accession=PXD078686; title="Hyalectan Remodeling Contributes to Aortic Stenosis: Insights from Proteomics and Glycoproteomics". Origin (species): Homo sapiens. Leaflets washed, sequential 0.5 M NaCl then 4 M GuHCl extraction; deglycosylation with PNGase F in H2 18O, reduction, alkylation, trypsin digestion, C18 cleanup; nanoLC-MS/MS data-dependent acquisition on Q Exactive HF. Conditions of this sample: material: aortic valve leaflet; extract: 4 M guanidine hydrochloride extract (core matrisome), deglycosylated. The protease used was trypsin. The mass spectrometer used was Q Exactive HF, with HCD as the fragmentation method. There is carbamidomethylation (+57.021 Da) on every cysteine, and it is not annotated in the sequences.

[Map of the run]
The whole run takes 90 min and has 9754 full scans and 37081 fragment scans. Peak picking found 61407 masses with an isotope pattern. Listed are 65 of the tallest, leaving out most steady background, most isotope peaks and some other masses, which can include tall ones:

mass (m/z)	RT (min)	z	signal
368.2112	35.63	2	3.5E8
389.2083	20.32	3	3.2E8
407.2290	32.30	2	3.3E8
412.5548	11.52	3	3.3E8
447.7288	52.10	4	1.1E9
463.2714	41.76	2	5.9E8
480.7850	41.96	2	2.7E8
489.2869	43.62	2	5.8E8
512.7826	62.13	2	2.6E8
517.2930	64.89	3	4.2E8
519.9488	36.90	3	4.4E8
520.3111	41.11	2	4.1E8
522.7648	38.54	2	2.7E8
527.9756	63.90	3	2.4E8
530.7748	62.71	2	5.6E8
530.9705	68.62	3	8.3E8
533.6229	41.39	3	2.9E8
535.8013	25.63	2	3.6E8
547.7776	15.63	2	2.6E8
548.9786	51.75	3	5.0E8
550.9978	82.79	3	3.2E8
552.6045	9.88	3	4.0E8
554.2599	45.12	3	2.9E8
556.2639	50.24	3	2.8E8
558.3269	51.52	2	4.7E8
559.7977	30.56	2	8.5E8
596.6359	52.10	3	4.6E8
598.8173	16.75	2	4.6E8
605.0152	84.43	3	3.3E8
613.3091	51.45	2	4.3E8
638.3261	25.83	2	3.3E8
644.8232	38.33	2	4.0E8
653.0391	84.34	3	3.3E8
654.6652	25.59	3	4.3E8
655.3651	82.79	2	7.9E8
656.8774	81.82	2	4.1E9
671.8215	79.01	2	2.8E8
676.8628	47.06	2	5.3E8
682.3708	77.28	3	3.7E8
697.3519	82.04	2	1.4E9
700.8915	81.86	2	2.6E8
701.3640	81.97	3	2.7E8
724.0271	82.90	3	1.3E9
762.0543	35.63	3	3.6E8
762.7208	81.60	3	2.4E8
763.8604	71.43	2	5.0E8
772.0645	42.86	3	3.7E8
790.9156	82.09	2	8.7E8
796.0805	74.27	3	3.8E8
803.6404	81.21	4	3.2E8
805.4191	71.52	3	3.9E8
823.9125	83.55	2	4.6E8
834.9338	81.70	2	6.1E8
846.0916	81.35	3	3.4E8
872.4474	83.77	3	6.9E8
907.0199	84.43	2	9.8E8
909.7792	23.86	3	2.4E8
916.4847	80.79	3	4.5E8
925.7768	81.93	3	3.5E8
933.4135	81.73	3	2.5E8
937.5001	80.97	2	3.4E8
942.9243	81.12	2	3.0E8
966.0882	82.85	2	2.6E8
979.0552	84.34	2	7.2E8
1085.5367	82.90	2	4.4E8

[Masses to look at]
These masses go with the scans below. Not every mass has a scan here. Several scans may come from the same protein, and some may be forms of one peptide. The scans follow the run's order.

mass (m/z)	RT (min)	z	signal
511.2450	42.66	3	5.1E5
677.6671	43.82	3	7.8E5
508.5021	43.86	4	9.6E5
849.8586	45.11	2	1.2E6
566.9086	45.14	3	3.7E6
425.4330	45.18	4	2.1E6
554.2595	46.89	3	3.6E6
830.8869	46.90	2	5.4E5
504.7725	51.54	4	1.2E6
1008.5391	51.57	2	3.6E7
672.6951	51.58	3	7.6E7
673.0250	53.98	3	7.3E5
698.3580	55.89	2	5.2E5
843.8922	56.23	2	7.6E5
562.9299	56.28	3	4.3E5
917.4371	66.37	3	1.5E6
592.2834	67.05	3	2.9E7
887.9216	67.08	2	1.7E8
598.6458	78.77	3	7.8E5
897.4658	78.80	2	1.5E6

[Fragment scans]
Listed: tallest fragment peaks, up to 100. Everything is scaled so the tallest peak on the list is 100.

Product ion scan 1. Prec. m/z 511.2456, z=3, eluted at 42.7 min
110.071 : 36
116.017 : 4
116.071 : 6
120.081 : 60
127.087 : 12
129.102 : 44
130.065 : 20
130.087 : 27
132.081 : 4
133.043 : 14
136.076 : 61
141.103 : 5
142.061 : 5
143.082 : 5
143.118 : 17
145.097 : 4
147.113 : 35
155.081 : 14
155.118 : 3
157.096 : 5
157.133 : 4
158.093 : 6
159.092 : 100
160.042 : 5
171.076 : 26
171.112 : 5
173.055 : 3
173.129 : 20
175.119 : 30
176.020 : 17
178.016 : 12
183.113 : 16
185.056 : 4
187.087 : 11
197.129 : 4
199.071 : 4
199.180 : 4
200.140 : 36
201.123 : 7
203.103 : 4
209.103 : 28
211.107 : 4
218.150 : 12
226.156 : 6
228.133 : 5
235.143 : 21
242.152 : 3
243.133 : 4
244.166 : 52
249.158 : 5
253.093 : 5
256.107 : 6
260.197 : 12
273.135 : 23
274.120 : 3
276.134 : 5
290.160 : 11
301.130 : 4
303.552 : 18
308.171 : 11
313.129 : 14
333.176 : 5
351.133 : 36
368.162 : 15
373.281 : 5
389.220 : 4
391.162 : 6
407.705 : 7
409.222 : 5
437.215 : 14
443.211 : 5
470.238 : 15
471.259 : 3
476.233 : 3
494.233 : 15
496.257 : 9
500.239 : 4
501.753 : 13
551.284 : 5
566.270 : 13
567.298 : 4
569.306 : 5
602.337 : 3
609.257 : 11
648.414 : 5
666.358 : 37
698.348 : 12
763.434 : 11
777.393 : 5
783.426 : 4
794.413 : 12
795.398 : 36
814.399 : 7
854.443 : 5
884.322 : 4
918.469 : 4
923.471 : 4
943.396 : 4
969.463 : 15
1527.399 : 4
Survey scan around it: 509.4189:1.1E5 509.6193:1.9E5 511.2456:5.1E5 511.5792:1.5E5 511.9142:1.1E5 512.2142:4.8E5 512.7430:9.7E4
Candidate: HAVEGDCDFQLLK [99%]
Source protein: Alpha-2-HS-glycoprotein (AHSG, P02765)
Fragment matches: 120.081 immonium F, 129.102 y1-H2O, 110.071 immonium H, 147.113 y1, 209.103 b2, 130.087 y1-NH3, 494.233 b5, 133.043 immonium C(cam), 437.215 b4, 260.197 y2, 763.434 y6, 308.171 b3, 609.257 b6, 290.160 b3-H2O, 391.162 DFQ internal, 409.222 a4, 648.414 y5, 373.281 y3, 923.471 y7, 389.220 FQL internal, 884.322 b8

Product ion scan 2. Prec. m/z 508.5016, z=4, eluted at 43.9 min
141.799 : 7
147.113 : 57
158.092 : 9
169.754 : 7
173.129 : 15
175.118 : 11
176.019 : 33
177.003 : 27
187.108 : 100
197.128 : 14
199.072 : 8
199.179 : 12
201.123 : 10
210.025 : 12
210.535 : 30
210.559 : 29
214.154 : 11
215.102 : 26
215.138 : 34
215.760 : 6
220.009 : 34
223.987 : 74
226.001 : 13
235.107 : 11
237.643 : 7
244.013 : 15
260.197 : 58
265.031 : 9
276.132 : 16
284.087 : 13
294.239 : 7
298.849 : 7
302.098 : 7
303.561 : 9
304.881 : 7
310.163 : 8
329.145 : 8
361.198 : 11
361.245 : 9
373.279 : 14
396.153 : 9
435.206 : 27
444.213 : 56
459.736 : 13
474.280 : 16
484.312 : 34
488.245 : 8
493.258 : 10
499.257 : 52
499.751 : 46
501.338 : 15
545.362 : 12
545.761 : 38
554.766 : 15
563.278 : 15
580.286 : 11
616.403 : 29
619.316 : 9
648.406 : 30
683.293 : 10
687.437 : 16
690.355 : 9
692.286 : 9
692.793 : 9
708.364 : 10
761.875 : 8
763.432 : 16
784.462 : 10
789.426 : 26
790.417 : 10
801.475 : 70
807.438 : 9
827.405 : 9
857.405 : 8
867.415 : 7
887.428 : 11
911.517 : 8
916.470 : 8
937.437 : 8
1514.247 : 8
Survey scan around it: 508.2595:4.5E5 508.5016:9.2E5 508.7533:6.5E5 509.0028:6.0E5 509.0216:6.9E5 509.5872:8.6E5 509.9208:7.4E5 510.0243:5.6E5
Against scan 1, the neutral mass is about 499.26 Da heavier. Recurring here: that scan's y1, y2, y3, y5 and y6. Shifted by that mass: that scan's b2 to 708.364 (b6 here), b3 to 807.438 (b7 here).
Candidate: Q(deam)LKEHAVEGDCDFQLLK [95%]
Source protein: Alpha-2-HS-glycoprotein (AHSG, P02765)
Fragment matches: 260.197 y2, 147.113 y1, 545.761 b10-H2O^2, 215.138 a2, 484.312 y4-NH3, 648.406 y5, 789.426 b7-H2O, 763.432 y6, 554.766 b10^2, 501.338 y4, 373.279 y3, 284.087 EGD-H2O internal, 459.736 b8-H2O^2, 708.364 b6, 683.293 b12-H2O^2, 790.417 b7-NH3, 690.355 b6-H2O, 692.793 b12^2+i, 692.286 b12^2, 619.316 b5-H2O, 807.438 b7, 488.245 b9-H2O^2, 310.163 b5-H2O^2, 302.098 EGD internal

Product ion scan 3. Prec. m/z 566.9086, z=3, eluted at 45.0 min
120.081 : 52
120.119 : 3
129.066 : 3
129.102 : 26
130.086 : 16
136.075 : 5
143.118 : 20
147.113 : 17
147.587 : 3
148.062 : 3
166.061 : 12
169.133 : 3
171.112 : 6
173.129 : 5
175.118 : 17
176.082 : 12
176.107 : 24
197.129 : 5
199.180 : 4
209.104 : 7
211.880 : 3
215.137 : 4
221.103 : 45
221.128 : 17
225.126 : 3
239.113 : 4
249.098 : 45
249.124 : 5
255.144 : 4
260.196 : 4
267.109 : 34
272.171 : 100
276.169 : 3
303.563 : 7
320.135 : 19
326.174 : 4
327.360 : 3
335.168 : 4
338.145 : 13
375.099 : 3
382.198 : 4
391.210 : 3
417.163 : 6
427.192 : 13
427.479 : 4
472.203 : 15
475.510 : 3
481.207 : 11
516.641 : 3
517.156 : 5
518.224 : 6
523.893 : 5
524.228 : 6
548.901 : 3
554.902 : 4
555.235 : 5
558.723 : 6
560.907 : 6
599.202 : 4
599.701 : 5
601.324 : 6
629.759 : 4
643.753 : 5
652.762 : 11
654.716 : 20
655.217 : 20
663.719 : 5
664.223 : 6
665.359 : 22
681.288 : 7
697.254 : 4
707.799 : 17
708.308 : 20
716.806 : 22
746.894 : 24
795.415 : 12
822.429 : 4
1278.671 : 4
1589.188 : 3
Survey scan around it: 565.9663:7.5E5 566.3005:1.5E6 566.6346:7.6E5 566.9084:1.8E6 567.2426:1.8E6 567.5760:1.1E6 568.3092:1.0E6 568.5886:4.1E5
Candidate: EHAVEGDCDFQLLK plus a calcium ion in place of two protons (+37.947 Da), site not determined [90%]
Source protein: Alpha-2-HS-glycoprotein (AHSG, P02765)
Fragment matches: 120.081 immonium F, 249.098 b2-H2O, 267.109 b2, 129.102 y1-H2O, 716.806 y12^2, 655.217 b11-H2O^2+i, 143.118 AV-CO internal, 654.716 b11-H2O^2, 320.135 b3-H2O, 707.799 y12-H2O^2, 147.113 y1, 130.086 y1-NH3, 472.203 y7-H2O^2, 338.145 b3, 481.207 y7^2, 681.288 y11^2, 209.104 HA internal, 560.907 p-H2O^3, 664.223 b11^2+i, 524.228 y13^3+i, 558.723 y9-NH3^2, 171.112 AV internal, 517.156 b9-H2O^2, 663.719 b11^2, 523.893 y13^3, 260.196 y2, 239.113 a2

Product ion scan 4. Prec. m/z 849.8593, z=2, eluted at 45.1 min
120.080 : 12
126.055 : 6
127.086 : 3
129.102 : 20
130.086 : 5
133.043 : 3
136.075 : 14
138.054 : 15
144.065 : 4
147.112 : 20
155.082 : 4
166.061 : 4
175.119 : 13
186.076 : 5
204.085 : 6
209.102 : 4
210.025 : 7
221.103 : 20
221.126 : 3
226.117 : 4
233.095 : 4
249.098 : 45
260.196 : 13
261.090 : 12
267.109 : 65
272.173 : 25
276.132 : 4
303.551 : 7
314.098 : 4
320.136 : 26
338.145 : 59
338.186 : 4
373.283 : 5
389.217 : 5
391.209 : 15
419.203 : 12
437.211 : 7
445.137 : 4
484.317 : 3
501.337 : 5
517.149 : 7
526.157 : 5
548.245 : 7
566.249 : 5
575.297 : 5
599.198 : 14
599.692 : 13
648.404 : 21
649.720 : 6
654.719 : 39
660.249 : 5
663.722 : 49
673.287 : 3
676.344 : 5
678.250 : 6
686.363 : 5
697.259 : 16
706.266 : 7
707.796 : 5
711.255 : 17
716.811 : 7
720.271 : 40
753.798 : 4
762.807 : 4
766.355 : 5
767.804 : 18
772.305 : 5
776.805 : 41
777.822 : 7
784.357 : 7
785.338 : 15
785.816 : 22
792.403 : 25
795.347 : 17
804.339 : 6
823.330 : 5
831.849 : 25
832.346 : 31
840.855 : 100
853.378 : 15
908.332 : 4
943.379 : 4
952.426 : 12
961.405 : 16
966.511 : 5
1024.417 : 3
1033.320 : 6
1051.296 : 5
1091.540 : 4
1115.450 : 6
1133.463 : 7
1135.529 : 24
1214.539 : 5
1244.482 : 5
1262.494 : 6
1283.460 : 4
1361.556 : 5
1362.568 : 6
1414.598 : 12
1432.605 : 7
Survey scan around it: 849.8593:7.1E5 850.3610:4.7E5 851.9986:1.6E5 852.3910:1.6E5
Same neutral mass as scan 3, in a different charge state and at about the same time. Shared peaks include that scan's b2, b3, b11^2, y1, y2 and y12^2.
Candidate: EHAVEGDCDFQLLK + a calcium ion in place of two protons (+37.947 Da) (site open) [90%]
Source protein: Alpha-2-HS-glycoprotein (AHSG, P02765)
Fragment matches: 840.855 p-H2O^2, 267.109 b2, 338.145 b3, 663.722 b11^2, 249.098 b2-H2O, 776.805 b13^2, 720.271 b12^2, 654.719 b11-H2O^2, 320.136 b3-H2O, 648.404 y5, 129.102 y1-H2O, 147.112 y1, 767.804 b13-H2O^2, 711.255 b12-H2O^2, 961.405 y7, 785.338 y13^2, 260.196 y2, 599.692 b10^2, 1414.598 y12-H2O, 419.203 b4-H2O, 120.080 immonium F, 517.149 b9-H2O^2, 1432.605 y12, 548.245 b5-H2O, 784.357 y6-NH3, 437.211 b4, 1133.463 y9, 716.811 y12^2, 1262.494 y10, 1362.568 y11+i, 1115.450 y9-H2O, 501.337 y4, 566.249 b5, 130.086 y1-NH3, 373.283 y3, 526.157 b9^2, 1051.296 b9, 389.217 FQL internal, 1244.482 y10-H2O, 1361.556 y11, 707.796 y12-H2O^2, 209.102 HA internal, 276.132 FQ internal, 484.317 y4-NH3, 133.043 immonium C(cam)

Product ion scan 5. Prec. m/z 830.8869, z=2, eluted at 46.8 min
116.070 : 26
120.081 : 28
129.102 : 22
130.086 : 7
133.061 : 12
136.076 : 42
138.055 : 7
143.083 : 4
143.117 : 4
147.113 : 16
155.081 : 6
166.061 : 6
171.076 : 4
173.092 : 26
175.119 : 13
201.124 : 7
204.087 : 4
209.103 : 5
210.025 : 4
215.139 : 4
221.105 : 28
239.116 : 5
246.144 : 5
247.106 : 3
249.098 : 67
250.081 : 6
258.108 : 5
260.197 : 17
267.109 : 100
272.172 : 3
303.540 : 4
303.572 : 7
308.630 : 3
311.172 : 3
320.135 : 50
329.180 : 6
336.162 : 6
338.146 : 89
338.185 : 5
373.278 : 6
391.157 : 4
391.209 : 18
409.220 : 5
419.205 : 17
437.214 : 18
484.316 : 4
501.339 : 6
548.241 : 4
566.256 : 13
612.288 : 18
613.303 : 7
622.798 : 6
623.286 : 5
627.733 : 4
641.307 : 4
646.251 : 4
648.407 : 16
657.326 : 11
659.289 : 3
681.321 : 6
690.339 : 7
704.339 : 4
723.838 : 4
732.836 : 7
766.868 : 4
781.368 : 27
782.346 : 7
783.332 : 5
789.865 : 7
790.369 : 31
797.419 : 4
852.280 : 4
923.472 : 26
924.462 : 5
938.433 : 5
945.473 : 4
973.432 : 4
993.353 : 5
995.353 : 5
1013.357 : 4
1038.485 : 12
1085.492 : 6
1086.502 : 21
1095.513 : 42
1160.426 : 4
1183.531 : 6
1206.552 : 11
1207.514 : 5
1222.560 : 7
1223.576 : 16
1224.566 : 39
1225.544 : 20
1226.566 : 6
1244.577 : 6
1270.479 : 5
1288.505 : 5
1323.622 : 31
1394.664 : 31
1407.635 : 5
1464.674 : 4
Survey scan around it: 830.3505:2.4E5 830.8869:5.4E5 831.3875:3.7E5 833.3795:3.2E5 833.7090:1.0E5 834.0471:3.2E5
Relative to scan 3, the neutral mass is about 37.94 Da lighter. Recurring here: scan 3's b2, b3, y1 and y2.
Candidate: EHAVEGDCDFQLLK [99%]
Source protein: Alpha-2-HS-glycoprotein (AHSG, P02765)
Fragment matches: 267.109 b2, 338.146 b3, 249.098 b2-H2O, 320.135 b3-H2O, 1095.513 y9, 1224.566 y10, 1394.664 y12, 1323.622 y11, 120.081 immonium F, 923.472 y7, 129.102 y1-H2O, 437.214 b4, 260.197 y2, 419.205 b4-H2O, 648.407 y5, 147.113 y1, 566.256 b5, 1038.485 y8, 1206.552 y10-H2O, 130.086 y1-NH3, 501.339 y4, 373.278 y3, 209.103 HA internal, 239.116 a2, 409.220 a4, 995.353 b9-H2O, 1270.479 b11-H2O, 1160.426 b10, 484.316 y4-NH3, 1013.357 b9, 548.241 b5-H2O

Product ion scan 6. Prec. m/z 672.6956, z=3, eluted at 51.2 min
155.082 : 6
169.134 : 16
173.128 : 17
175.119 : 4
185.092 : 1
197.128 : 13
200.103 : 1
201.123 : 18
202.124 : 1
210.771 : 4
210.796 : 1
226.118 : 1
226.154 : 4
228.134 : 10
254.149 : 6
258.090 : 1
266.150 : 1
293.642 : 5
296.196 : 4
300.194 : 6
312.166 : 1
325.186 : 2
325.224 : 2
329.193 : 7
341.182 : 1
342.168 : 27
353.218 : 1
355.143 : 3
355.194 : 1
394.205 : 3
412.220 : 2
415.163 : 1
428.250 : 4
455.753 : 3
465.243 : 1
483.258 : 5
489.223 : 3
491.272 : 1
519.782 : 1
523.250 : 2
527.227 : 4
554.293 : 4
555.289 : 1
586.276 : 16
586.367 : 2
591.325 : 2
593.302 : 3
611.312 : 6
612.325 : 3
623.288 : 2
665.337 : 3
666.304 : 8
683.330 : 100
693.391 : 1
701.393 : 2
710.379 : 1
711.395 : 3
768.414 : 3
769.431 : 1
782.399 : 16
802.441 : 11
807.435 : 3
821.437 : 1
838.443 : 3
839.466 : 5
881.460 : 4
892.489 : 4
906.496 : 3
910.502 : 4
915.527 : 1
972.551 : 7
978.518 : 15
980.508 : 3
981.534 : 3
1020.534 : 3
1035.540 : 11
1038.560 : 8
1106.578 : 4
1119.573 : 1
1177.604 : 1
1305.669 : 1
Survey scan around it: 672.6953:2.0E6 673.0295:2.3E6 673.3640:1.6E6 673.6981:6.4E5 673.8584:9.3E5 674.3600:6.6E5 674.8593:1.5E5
Candidate: TVVQPSVGAAAGPVVPPCPGR [99%]
Source protein: Alpha-2-HS-glycoprotein (AHSG, P02765)
Fragment matches: 683.330 y6, 342.168 y6^2, 201.123 b2, 173.128 a2, 782.399 y7, 169.134 PV-CO internal, 586.276 y5, 978.518 y9, 197.128 PV internal, 1035.540 y10, 228.134 VQ internal, 666.304 y6-NH3, 1038.560 b12, 329.193 y3, 254.149 GPV internal, 155.082 GP internal, 300.194 b3, 483.258 PSVGAA internal, 293.642 y5^2, 839.466 b9, 910.502 b10, 881.460 y8, 296.196 PVV internal, 892.489 b10-H2O, 428.250 b4, 175.119 y1, 1106.578 y11, 711.395 b7, 981.534 b11, 355.143 PPC internal, 489.223 y4, 325.186 VQP internal, 412.220 VQPS internal, 226.118 QP internal, 693.391 b7-H2O, 1305.669 y14, 1177.604 y12, 312.166 y3-NH3, 200.103 GAA internal, 353.218 GPVV internal, 185.092 PS internal, 341.182 PSVG internal, 258.090 PC internal

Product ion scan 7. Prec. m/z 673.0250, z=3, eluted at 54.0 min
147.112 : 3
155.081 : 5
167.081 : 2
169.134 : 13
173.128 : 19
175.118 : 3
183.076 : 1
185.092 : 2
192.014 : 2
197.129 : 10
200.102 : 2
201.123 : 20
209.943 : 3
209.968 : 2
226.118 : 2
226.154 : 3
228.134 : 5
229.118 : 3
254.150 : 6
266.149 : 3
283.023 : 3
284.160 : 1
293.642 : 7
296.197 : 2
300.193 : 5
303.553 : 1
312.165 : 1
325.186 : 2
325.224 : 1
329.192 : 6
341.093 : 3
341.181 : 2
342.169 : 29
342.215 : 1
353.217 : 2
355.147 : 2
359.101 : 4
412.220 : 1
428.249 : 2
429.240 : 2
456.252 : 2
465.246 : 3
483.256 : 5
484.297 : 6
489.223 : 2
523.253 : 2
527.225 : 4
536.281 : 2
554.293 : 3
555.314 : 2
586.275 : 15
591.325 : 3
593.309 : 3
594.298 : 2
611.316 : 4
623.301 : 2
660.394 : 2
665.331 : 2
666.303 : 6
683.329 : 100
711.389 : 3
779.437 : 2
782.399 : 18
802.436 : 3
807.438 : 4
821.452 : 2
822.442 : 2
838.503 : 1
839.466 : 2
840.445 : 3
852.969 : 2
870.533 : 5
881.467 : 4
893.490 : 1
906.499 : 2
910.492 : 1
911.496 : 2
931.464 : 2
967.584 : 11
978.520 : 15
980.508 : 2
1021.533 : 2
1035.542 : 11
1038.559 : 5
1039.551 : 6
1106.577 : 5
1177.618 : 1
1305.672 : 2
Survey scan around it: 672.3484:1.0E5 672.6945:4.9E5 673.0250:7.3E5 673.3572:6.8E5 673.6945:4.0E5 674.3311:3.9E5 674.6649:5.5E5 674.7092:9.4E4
Candidate: TVVQPSVGAAAGPVVPPCPGR with an M+1 precursor [85%] or TVVQ(deam)PSVGAAAGPVVPPCPGR [5%]
A deamidated peptide is hard to tell from a heavier isotope of the unmodified one.
Source protein: Alpha-2-HS-glycoprotein (AHSG, P02765)
Fragment matches for the leading candidate: 683.329 y6, 342.169 y6^2, 201.123 b2, 173.128 a2, 782.399 y7, 978.520 y9, 586.275 y5, 169.134 PV-CO internal, 1035.542 y10, 197.129 PV internal, 293.642 y5^2, 666.303 y6-NH3, 329.192 y3, 254.150 GPV internal, 228.134 VQ internal, 483.256 PSVGAA internal, 1038.559 b12, 300.193 b3, 1106.577 y11, 155.081 GP internal, 881.467 y8, 175.118 y1, 266.149 PSV-H2O internal, 1305.672 y14, 911.496 b10+i, 200.102 GAA internal, 839.466 b9, 296.197 PVV internal, 226.118 QP internal, 428.249 b4, 821.452 b9-H2O, 185.092 PS internal, 822.442 b9-NH3, 167.081 PS-H2O internal, 489.223 y4, 353.217 GPVV internal, 1021.533 b12-NH3, 341.181 PSVG internal, 325.186 VQP internal, 910.492 b10, 312.165 y3-NH3, 1177.618 y12, 412.220 VQPS internal, 284.160 PSV internal

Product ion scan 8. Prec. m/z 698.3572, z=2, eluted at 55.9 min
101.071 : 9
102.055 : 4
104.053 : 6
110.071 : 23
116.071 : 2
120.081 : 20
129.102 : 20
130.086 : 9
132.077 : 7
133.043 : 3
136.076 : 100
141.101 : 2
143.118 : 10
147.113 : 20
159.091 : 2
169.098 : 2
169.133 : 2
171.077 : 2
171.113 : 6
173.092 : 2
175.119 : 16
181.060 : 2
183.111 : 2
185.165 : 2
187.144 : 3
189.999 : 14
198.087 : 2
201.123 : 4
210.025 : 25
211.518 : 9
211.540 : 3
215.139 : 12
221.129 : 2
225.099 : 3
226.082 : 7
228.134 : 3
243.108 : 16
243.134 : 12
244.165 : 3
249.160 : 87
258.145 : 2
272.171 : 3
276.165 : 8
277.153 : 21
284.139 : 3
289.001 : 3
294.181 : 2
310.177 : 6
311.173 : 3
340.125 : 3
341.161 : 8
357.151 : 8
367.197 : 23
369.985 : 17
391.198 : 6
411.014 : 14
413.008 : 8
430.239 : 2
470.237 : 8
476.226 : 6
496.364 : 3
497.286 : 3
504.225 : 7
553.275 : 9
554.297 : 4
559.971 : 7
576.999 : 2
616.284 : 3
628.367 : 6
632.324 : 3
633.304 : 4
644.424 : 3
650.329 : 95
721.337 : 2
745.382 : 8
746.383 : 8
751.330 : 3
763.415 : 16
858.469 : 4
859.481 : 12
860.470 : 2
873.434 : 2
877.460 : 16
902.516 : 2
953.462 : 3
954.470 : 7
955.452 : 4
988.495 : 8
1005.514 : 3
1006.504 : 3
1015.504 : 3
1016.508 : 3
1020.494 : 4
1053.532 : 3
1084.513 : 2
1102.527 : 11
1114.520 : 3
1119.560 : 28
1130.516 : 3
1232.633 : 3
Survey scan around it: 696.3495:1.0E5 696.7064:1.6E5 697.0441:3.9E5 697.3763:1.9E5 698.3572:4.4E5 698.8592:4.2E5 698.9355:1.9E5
Candidate: YINQNLPWGYK [99%]
Source protein: Alpha-2-HS-glycoprotein (AHSG, P02765)
Fragment matches: 136.076 immonium Y, 650.329 y5, 249.160 a2, 1119.560 y9, 367.197 y3, 277.153 b2, 129.102 y1-H2O, 147.113 y1, 877.460 y7, 763.415 y6, 243.108 NQ internal, 1102.527 y9-NH3, 101.071 immonium Q, 130.086 y1-NH3, 553.275 y4, 746.383 b6, 470.237 INQN internal, 357.151 NQN internal, 988.495 y8-NH3, 341.161 PWG internal, 504.225 PWGY internal, 391.198 b3, 310.177 y2, 633.304 b5, 228.134 IN internal, 1232.633 y10, 1005.514 y8, 284.139 PW internal, 159.091 immonium W

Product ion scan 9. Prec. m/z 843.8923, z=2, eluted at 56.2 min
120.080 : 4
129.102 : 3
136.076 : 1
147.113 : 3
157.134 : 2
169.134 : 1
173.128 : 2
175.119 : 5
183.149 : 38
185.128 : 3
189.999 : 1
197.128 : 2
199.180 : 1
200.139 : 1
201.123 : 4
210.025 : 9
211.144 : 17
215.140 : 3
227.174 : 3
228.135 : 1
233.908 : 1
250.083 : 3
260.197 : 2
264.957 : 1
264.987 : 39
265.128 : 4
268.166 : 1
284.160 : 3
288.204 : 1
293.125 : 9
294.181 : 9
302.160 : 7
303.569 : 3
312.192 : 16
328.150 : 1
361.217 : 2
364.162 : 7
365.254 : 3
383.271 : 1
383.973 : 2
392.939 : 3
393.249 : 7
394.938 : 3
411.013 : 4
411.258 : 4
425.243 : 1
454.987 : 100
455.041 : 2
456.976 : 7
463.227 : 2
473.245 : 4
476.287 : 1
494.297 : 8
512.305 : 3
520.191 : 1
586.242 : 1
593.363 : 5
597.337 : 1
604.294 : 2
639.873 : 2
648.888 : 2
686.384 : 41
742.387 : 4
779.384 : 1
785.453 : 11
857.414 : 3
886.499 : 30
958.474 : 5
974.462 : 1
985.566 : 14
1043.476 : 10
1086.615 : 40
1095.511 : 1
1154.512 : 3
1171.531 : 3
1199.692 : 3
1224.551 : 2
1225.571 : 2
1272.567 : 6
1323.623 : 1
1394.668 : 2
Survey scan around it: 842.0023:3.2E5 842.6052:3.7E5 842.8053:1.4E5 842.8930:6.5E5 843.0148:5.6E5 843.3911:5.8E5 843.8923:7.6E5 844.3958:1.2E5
Candidate: no peptide assigned

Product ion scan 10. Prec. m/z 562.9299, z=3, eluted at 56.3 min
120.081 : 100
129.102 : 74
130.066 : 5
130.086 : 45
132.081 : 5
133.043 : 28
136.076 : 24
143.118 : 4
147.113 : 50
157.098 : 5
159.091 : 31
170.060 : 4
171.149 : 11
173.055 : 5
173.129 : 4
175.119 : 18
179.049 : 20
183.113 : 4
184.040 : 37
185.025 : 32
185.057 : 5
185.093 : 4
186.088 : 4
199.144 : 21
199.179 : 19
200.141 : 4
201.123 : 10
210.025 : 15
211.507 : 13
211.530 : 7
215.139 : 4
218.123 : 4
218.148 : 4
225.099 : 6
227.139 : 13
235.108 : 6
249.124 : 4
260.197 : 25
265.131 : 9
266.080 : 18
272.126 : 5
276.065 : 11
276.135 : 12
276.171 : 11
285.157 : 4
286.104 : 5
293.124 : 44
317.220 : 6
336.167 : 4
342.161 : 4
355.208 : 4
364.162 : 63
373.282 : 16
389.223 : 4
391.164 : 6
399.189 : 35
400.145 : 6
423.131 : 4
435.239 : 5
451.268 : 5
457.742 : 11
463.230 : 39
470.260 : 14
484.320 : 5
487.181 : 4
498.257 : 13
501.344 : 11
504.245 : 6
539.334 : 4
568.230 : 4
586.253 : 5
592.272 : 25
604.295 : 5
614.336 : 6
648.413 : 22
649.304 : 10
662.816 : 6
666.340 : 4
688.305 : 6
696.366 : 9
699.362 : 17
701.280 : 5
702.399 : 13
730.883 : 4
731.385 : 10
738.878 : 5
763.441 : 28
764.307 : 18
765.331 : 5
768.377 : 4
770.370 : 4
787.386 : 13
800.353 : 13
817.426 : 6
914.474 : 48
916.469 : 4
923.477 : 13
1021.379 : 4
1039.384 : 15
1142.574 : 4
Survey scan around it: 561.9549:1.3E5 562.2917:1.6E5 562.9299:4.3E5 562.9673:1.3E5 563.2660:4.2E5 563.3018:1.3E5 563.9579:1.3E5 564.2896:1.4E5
Relative to scan 5, the neutral mass is about 26.01 Da heavier. The peaks in common include that scan's y1, y2, y3, y4, y5 and y7. Shifted by that mass: scan 5's b2 to 293.124, b3 to 364.162, b4 to 463.230, b5 to 592.272, b9 to 1039.384.
Candidate: (+26)-EHAVEGDCDFQLLK [90%]
Source protein: Alpha-2-HS-glycoprotein (AHSG, P02765)
Fragment matches: 120.081 immonium F, 129.102 y1-H2O, 364.162 b3, 147.113 y1, 130.086 y1-NH3, 293.124 b2, 463.230 b4, 763.441 y6, 133.043 immonium C(cam), 260.197 y2, 592.272 b5, 648.413 y5, 764.307 b7, 373.282 y3, 1039.384 b9, 923.477 y7, 501.344 y4, 649.304 b6, 265.131 a2, 391.164 DFQ internal, 504.245 DFQL internal, 484.320 y4-NH3, 435.239 a4, 336.167 a3, 1021.379 b9-H2O, 389.223 FQL internal

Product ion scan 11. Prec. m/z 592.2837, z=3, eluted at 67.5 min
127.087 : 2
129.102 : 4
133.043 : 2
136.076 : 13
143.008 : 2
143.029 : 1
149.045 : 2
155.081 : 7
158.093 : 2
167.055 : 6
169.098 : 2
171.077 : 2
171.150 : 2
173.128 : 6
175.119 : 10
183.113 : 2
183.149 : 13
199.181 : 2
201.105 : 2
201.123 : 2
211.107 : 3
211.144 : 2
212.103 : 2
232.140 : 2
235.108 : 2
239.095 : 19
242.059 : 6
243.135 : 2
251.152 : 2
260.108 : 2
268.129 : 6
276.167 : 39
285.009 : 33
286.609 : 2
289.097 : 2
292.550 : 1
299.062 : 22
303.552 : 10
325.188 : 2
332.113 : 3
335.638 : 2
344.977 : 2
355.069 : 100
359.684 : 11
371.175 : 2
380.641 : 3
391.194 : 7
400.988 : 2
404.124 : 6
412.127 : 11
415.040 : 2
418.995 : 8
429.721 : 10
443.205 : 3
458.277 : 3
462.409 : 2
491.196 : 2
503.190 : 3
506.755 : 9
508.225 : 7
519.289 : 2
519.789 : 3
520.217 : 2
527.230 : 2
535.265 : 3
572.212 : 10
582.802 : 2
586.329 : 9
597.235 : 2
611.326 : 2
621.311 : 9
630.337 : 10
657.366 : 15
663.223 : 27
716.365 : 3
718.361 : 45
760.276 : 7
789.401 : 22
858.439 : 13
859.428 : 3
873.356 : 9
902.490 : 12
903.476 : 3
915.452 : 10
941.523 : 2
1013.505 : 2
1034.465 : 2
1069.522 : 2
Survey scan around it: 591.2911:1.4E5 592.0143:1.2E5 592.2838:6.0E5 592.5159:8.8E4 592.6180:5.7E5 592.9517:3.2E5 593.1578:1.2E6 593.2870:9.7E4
Candidate: VCQDCPLLAPLN(deam)DTR with an M+2 precursor [90%]
Source protein: Alpha-2-HS-glycoprotein (AHSG, P02765)
Fragment matches: 276.167 y2, 663.223 b5, 175.119 y1, 873.356 b7, 391.194 y3, 760.276 b6, 503.190 b4, 158.093 y1-NH3, 260.108 b2, 133.043 immonium C(cam)

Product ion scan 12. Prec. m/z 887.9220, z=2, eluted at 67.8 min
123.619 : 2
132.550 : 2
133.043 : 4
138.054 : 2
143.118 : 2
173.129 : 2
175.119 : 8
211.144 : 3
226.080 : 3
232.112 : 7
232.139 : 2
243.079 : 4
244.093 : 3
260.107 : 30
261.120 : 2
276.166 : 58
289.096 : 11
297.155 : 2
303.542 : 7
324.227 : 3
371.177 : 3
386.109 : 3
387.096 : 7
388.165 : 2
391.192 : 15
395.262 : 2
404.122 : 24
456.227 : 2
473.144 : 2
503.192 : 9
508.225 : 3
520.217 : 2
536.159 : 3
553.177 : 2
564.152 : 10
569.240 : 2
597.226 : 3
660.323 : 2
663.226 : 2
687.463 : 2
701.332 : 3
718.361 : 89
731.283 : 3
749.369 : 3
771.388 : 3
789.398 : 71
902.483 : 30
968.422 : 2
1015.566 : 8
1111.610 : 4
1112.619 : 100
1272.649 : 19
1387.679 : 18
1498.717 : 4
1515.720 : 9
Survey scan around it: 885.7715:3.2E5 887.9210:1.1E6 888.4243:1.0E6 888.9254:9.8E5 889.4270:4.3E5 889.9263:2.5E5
Candidate: VCQDCPLLAPLN(deam)DTR with an M+2 precursor [90%]
Source protein: Alpha-2-HS-glycoprotein (AHSG, P02765)
Fragment matches: 276.166 y2, 260.107 b2, 404.122 CQD internal, 391.192 y3, 564.152 CQDC internal, 503.192 b4, 175.119 y1, 232.112 a2, 133.043 immonium C(cam), 371.177 CPL internal, 324.227 PLL internal, 388.165 b3, 663.226 b5

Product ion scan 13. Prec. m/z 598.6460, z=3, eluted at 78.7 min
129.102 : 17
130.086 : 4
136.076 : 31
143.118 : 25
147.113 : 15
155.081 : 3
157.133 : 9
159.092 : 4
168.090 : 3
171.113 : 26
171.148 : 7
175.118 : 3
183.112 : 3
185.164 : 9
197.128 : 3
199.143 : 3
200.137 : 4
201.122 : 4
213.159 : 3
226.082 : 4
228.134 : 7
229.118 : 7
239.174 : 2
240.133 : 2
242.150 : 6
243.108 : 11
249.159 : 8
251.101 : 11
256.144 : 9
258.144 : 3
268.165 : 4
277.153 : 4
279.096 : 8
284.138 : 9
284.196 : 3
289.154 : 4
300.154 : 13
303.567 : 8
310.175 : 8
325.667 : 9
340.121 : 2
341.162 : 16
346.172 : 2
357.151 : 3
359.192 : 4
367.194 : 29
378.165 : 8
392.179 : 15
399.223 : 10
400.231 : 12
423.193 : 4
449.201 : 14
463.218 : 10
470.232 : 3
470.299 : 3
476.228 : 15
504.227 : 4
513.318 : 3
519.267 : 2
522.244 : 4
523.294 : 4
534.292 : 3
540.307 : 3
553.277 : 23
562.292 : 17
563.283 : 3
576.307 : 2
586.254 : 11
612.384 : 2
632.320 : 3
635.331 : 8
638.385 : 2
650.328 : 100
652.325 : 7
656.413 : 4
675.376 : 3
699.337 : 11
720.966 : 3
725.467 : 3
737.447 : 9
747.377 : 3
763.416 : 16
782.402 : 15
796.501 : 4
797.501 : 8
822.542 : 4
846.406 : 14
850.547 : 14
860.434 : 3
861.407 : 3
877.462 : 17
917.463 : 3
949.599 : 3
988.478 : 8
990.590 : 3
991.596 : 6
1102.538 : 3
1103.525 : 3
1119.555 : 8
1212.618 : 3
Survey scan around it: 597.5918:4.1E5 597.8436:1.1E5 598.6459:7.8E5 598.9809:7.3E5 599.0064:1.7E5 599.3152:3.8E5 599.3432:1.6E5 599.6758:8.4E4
Against scan 8, the neutral mass is about 398.22 Da heavier. Shared peaks include that scan's y1, y2, y3, y4, y5, y6, y7 and y9. Shifted by that mass: that scan's b2 to 675.376 (b6 here).
Candidate: VAIDYINQNLPWGYK [99%]
Source protein: Alpha-2-HS-glycoprotein (AHSG, P02765)
Fragment matches: 650.328 y5, 136.076 immonium Y, 367.194 y3, 171.113 b2, 143.118 a2, 553.277 y4, 877.462 y7, 129.102 y1-H2O, 562.292 b5, 341.162 PWG internal, 763.416 y6, 392.179 IDY internal, 147.113 y1, 300.154 AID internal, 243.108 NQ internal, 251.101 DY-CO internal, 399.223 b4, 463.218 AIDY internal, 325.667 y5^2, 284.138 PW internal, 256.144 PW-CO internal, 310.175 y2, 988.478 y8-NH3, 1119.555 y9, 279.096 DY internal, 249.159 YI-CO internal, 229.118 ID internal, 228.134 IN internal, 130.086 y1-NH3, 504.227 PWGY internal, 277.153 YI internal, 201.122 ID-CO internal, 200.137 IN-CO internal, 159.092 immonium W, 675.376 b6, 860.434 y7-NH3, 357.151 NQN internal, 534.292 a5, 1102.538 y9-NH3, 917.463 b8, 470.232 INQN internal, 284.196 b3

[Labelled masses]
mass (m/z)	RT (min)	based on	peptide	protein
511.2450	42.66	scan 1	HAVEGDCDFQLLK	AHSG
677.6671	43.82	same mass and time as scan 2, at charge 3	Q(deam)LKEHAVEGDCDFQLLK	AHSG
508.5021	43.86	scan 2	Q(deam)LKEHAVEGDCDFQLLK	AHSG
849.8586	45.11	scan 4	EHAVEGDCDFQLLK with a calcium ion in place of two protons (+37.947 Da) (unlocalised)	AHSG
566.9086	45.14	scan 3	EHAVEGDCDFQLLK with a calcium ion in place of two protons (+37.947 Da); the site is not settled	AHSG
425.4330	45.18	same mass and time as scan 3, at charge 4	EHAVEGDCDFQLLK with a calcium ion in place of two protons (+37.947 Da) (unlocalised)	AHSG
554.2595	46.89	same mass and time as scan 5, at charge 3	EHAVEGDCDFQLLK	AHSG
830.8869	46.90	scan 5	EHAVEGDCDFQLLK	AHSG
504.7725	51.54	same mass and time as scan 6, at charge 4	TVVQPSVGAAAGPVVPPCPGR	AHSG
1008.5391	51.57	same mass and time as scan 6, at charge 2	TVVQPSVGAAAGPVVPPCPGR	AHSG
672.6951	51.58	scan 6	TVVQPSVGAAAGPVVPPCPGR	AHSG
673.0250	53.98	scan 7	TVVQPSVGAAAGPVVPPCPGR with an M+1 precursor	AHSG
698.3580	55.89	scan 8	YINQNLPWGYK	AHSG
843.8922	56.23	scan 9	unassigned	-
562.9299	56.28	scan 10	(+26)-EHAVEGDCDFQLLK	AHSG
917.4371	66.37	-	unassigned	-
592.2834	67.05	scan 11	VCQDCPLLAPLN(deam)DTR with an M+2 precursor	AHSG
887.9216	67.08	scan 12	VCQDCPLLAPLN(deam)DTR with an M+2 precursor	AHSG
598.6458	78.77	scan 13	VAIDYINQNLPWGYK	AHSG
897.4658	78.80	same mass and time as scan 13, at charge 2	VAIDYINQNLPWGYK	AHSG

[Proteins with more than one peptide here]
- Scans 1, 2, 3, 4, 5, 6, 7, 8, 10, 11, 12 and 13: 7 peptides of Alpha-2-HS-glycoprotein (AHSG, P02765). These scans cover residues 43-57, 104-120, 145-159 and 341-361 of its 367 residues.